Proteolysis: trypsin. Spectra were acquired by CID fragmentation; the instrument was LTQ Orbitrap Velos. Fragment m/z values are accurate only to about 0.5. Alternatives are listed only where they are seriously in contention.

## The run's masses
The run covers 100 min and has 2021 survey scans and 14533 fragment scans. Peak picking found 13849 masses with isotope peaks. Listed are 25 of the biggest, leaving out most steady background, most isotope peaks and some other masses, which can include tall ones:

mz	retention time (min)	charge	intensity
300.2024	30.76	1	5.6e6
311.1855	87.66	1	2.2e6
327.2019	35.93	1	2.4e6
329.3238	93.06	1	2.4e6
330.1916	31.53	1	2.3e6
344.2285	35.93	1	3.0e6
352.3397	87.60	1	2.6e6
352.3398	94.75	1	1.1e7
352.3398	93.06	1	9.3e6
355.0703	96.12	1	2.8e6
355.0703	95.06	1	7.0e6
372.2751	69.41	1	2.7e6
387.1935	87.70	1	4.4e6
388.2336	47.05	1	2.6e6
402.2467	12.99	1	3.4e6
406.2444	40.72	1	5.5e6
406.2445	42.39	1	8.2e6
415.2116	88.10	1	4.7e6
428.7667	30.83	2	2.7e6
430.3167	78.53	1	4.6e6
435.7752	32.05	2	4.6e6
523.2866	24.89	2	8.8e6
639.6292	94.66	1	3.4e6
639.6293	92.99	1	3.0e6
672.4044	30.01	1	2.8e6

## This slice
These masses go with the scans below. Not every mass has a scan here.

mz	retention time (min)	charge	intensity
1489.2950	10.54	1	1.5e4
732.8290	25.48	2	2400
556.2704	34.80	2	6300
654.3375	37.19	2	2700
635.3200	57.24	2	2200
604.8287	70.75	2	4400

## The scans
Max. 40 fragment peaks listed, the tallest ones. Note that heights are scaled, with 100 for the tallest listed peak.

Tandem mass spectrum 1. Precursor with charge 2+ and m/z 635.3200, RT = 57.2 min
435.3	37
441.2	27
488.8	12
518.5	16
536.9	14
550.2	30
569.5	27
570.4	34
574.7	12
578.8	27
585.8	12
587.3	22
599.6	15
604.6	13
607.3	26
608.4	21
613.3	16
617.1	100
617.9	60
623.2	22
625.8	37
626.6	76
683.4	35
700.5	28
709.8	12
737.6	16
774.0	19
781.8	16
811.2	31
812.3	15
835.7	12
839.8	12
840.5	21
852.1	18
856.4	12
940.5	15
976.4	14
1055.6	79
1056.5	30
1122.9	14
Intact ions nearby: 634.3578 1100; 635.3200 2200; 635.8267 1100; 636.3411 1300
Best match: LTDEQIEFFK (prob. 99%)
Interpreted peaks: y(8) 1055.6, parent-H2O++ 626.6, y(5) 683.4, y(4) 570.4, y(8) 13C 1056.5, b(6) 700.5, y(3) or b(4)-H2O 441.2, y(9)++ 578.8, b(5) 587.3, y(7) 940.5, b(8) 976.4

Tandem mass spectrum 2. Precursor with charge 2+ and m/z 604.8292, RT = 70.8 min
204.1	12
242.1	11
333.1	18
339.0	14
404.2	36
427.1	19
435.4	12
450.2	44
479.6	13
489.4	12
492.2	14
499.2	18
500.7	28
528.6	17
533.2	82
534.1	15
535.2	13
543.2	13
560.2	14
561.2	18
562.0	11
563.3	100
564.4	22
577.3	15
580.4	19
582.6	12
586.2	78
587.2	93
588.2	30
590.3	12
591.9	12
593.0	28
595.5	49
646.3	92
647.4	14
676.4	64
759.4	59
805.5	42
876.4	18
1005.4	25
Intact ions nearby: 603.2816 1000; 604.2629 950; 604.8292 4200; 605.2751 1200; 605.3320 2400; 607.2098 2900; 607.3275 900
Best match: (-17.03)-QPLQLLEAEGK (prob. 99%)
Interpreted peaks: b(5) 563.3, y(6) 646.3, y(5) 533.2, b(6) 676.4, y(7) 759.4, parent-H2O++ 595.5, b(4) 450.2, b(7) 805.5, y(4) 404.2, y(9)++ 500.7, b(9) 1005.4, b(5) 13C 564.4, y(3) 333.1, b(8) 876.4, y(5) 13C 534.1, y(6) 13C 647.4, y(8)-H2O++ 435.4, y(2) 204.1

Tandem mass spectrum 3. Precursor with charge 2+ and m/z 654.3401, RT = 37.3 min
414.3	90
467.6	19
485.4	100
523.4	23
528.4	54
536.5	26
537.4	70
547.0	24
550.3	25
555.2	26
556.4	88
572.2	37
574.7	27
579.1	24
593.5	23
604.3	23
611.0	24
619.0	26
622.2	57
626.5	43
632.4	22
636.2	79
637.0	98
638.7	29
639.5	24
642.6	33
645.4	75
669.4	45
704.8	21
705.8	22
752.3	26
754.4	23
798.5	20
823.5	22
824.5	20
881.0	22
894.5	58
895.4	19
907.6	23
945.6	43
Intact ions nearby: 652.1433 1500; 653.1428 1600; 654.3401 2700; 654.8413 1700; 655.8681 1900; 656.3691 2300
Best match: AYQM(+15.99)EIAAPGLK (prob. 90%)
Interpreted peaks: y(5) 485.4, y(4) 414.3, y(6) 556.4, parent-H2O++ 645.4, y(10)++ 537.4, b(8) 894.5, b(5)-NH3 622.2, y(7) 669.4, y(9) 945.6, b(6) 752.3, y(11)++ 619.0, b(7) 823.5, y(8) 798.5, b(8) 13C 895.4

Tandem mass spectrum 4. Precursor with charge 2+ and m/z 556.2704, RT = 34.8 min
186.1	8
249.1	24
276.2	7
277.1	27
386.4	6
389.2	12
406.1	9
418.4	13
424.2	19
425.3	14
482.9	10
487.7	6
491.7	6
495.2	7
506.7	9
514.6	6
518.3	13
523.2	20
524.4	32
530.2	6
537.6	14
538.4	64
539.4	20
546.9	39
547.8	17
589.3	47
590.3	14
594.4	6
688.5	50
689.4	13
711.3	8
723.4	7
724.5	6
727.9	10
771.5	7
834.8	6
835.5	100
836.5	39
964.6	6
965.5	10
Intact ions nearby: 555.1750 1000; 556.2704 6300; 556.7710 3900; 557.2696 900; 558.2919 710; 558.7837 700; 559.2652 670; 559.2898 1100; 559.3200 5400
Best match: FEM(+15.99)VAEIEK (prob. 99%)
Interpreted peaks: y(7) 835.5, y(6) 688.5, y(5) 589.3, parent-H2O++ 546.9, b(2) 277.1, a(2) 249.1, b(4) 523.2, b(3) 424.2, y(5) 13C 590.3, y(4) 518.3, y(7)++ 418.4, y(6) 13C 689.4, y(3) 389.2, y(8)++ 482.9, b(8) 965.5, b(3)-H2O 406.1, y(2) 276.2, b(6) 723.4, a(4) 495.2, y(8) 964.6, b(5) 594.4

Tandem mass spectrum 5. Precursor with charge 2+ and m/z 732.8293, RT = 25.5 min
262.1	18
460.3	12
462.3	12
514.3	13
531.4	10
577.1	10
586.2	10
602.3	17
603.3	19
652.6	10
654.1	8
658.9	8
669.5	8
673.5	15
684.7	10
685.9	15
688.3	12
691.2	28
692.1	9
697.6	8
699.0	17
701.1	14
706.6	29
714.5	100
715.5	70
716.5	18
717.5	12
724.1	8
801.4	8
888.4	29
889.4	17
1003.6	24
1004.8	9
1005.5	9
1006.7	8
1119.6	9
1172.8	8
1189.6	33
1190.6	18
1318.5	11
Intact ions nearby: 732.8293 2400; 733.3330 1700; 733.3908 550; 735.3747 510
Best match: M(+15.99)QWDSQAAANAQK (prob. 99%)
Interpreted peaks: y(11) 1189.6, y(9) 888.4, y(10) 1003.6, y(9) 13C 889.4, y(6) 602.3, y(7) 673.5, y(5)-NH3 514.3, y(4) 460.3, b(3) 462.3, b(12) 1318.5, y(5) 531.4, b(4) 577.1, b(10) 1119.6, y(10) 13C 1004.8, b(9) 1005.5, y(8) 801.4, parent-H2O++ 724.1

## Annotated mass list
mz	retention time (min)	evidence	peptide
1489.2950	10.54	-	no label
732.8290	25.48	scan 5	M(+15.99)QWDSQAAANAQK
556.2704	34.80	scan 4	FEM(+15.99)VAEIEK
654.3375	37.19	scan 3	AYQM(+15.99)EIAAPGLK
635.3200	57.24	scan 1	LTDEQIEFFK
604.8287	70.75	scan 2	(-17.03)-QPLQLLEAEGK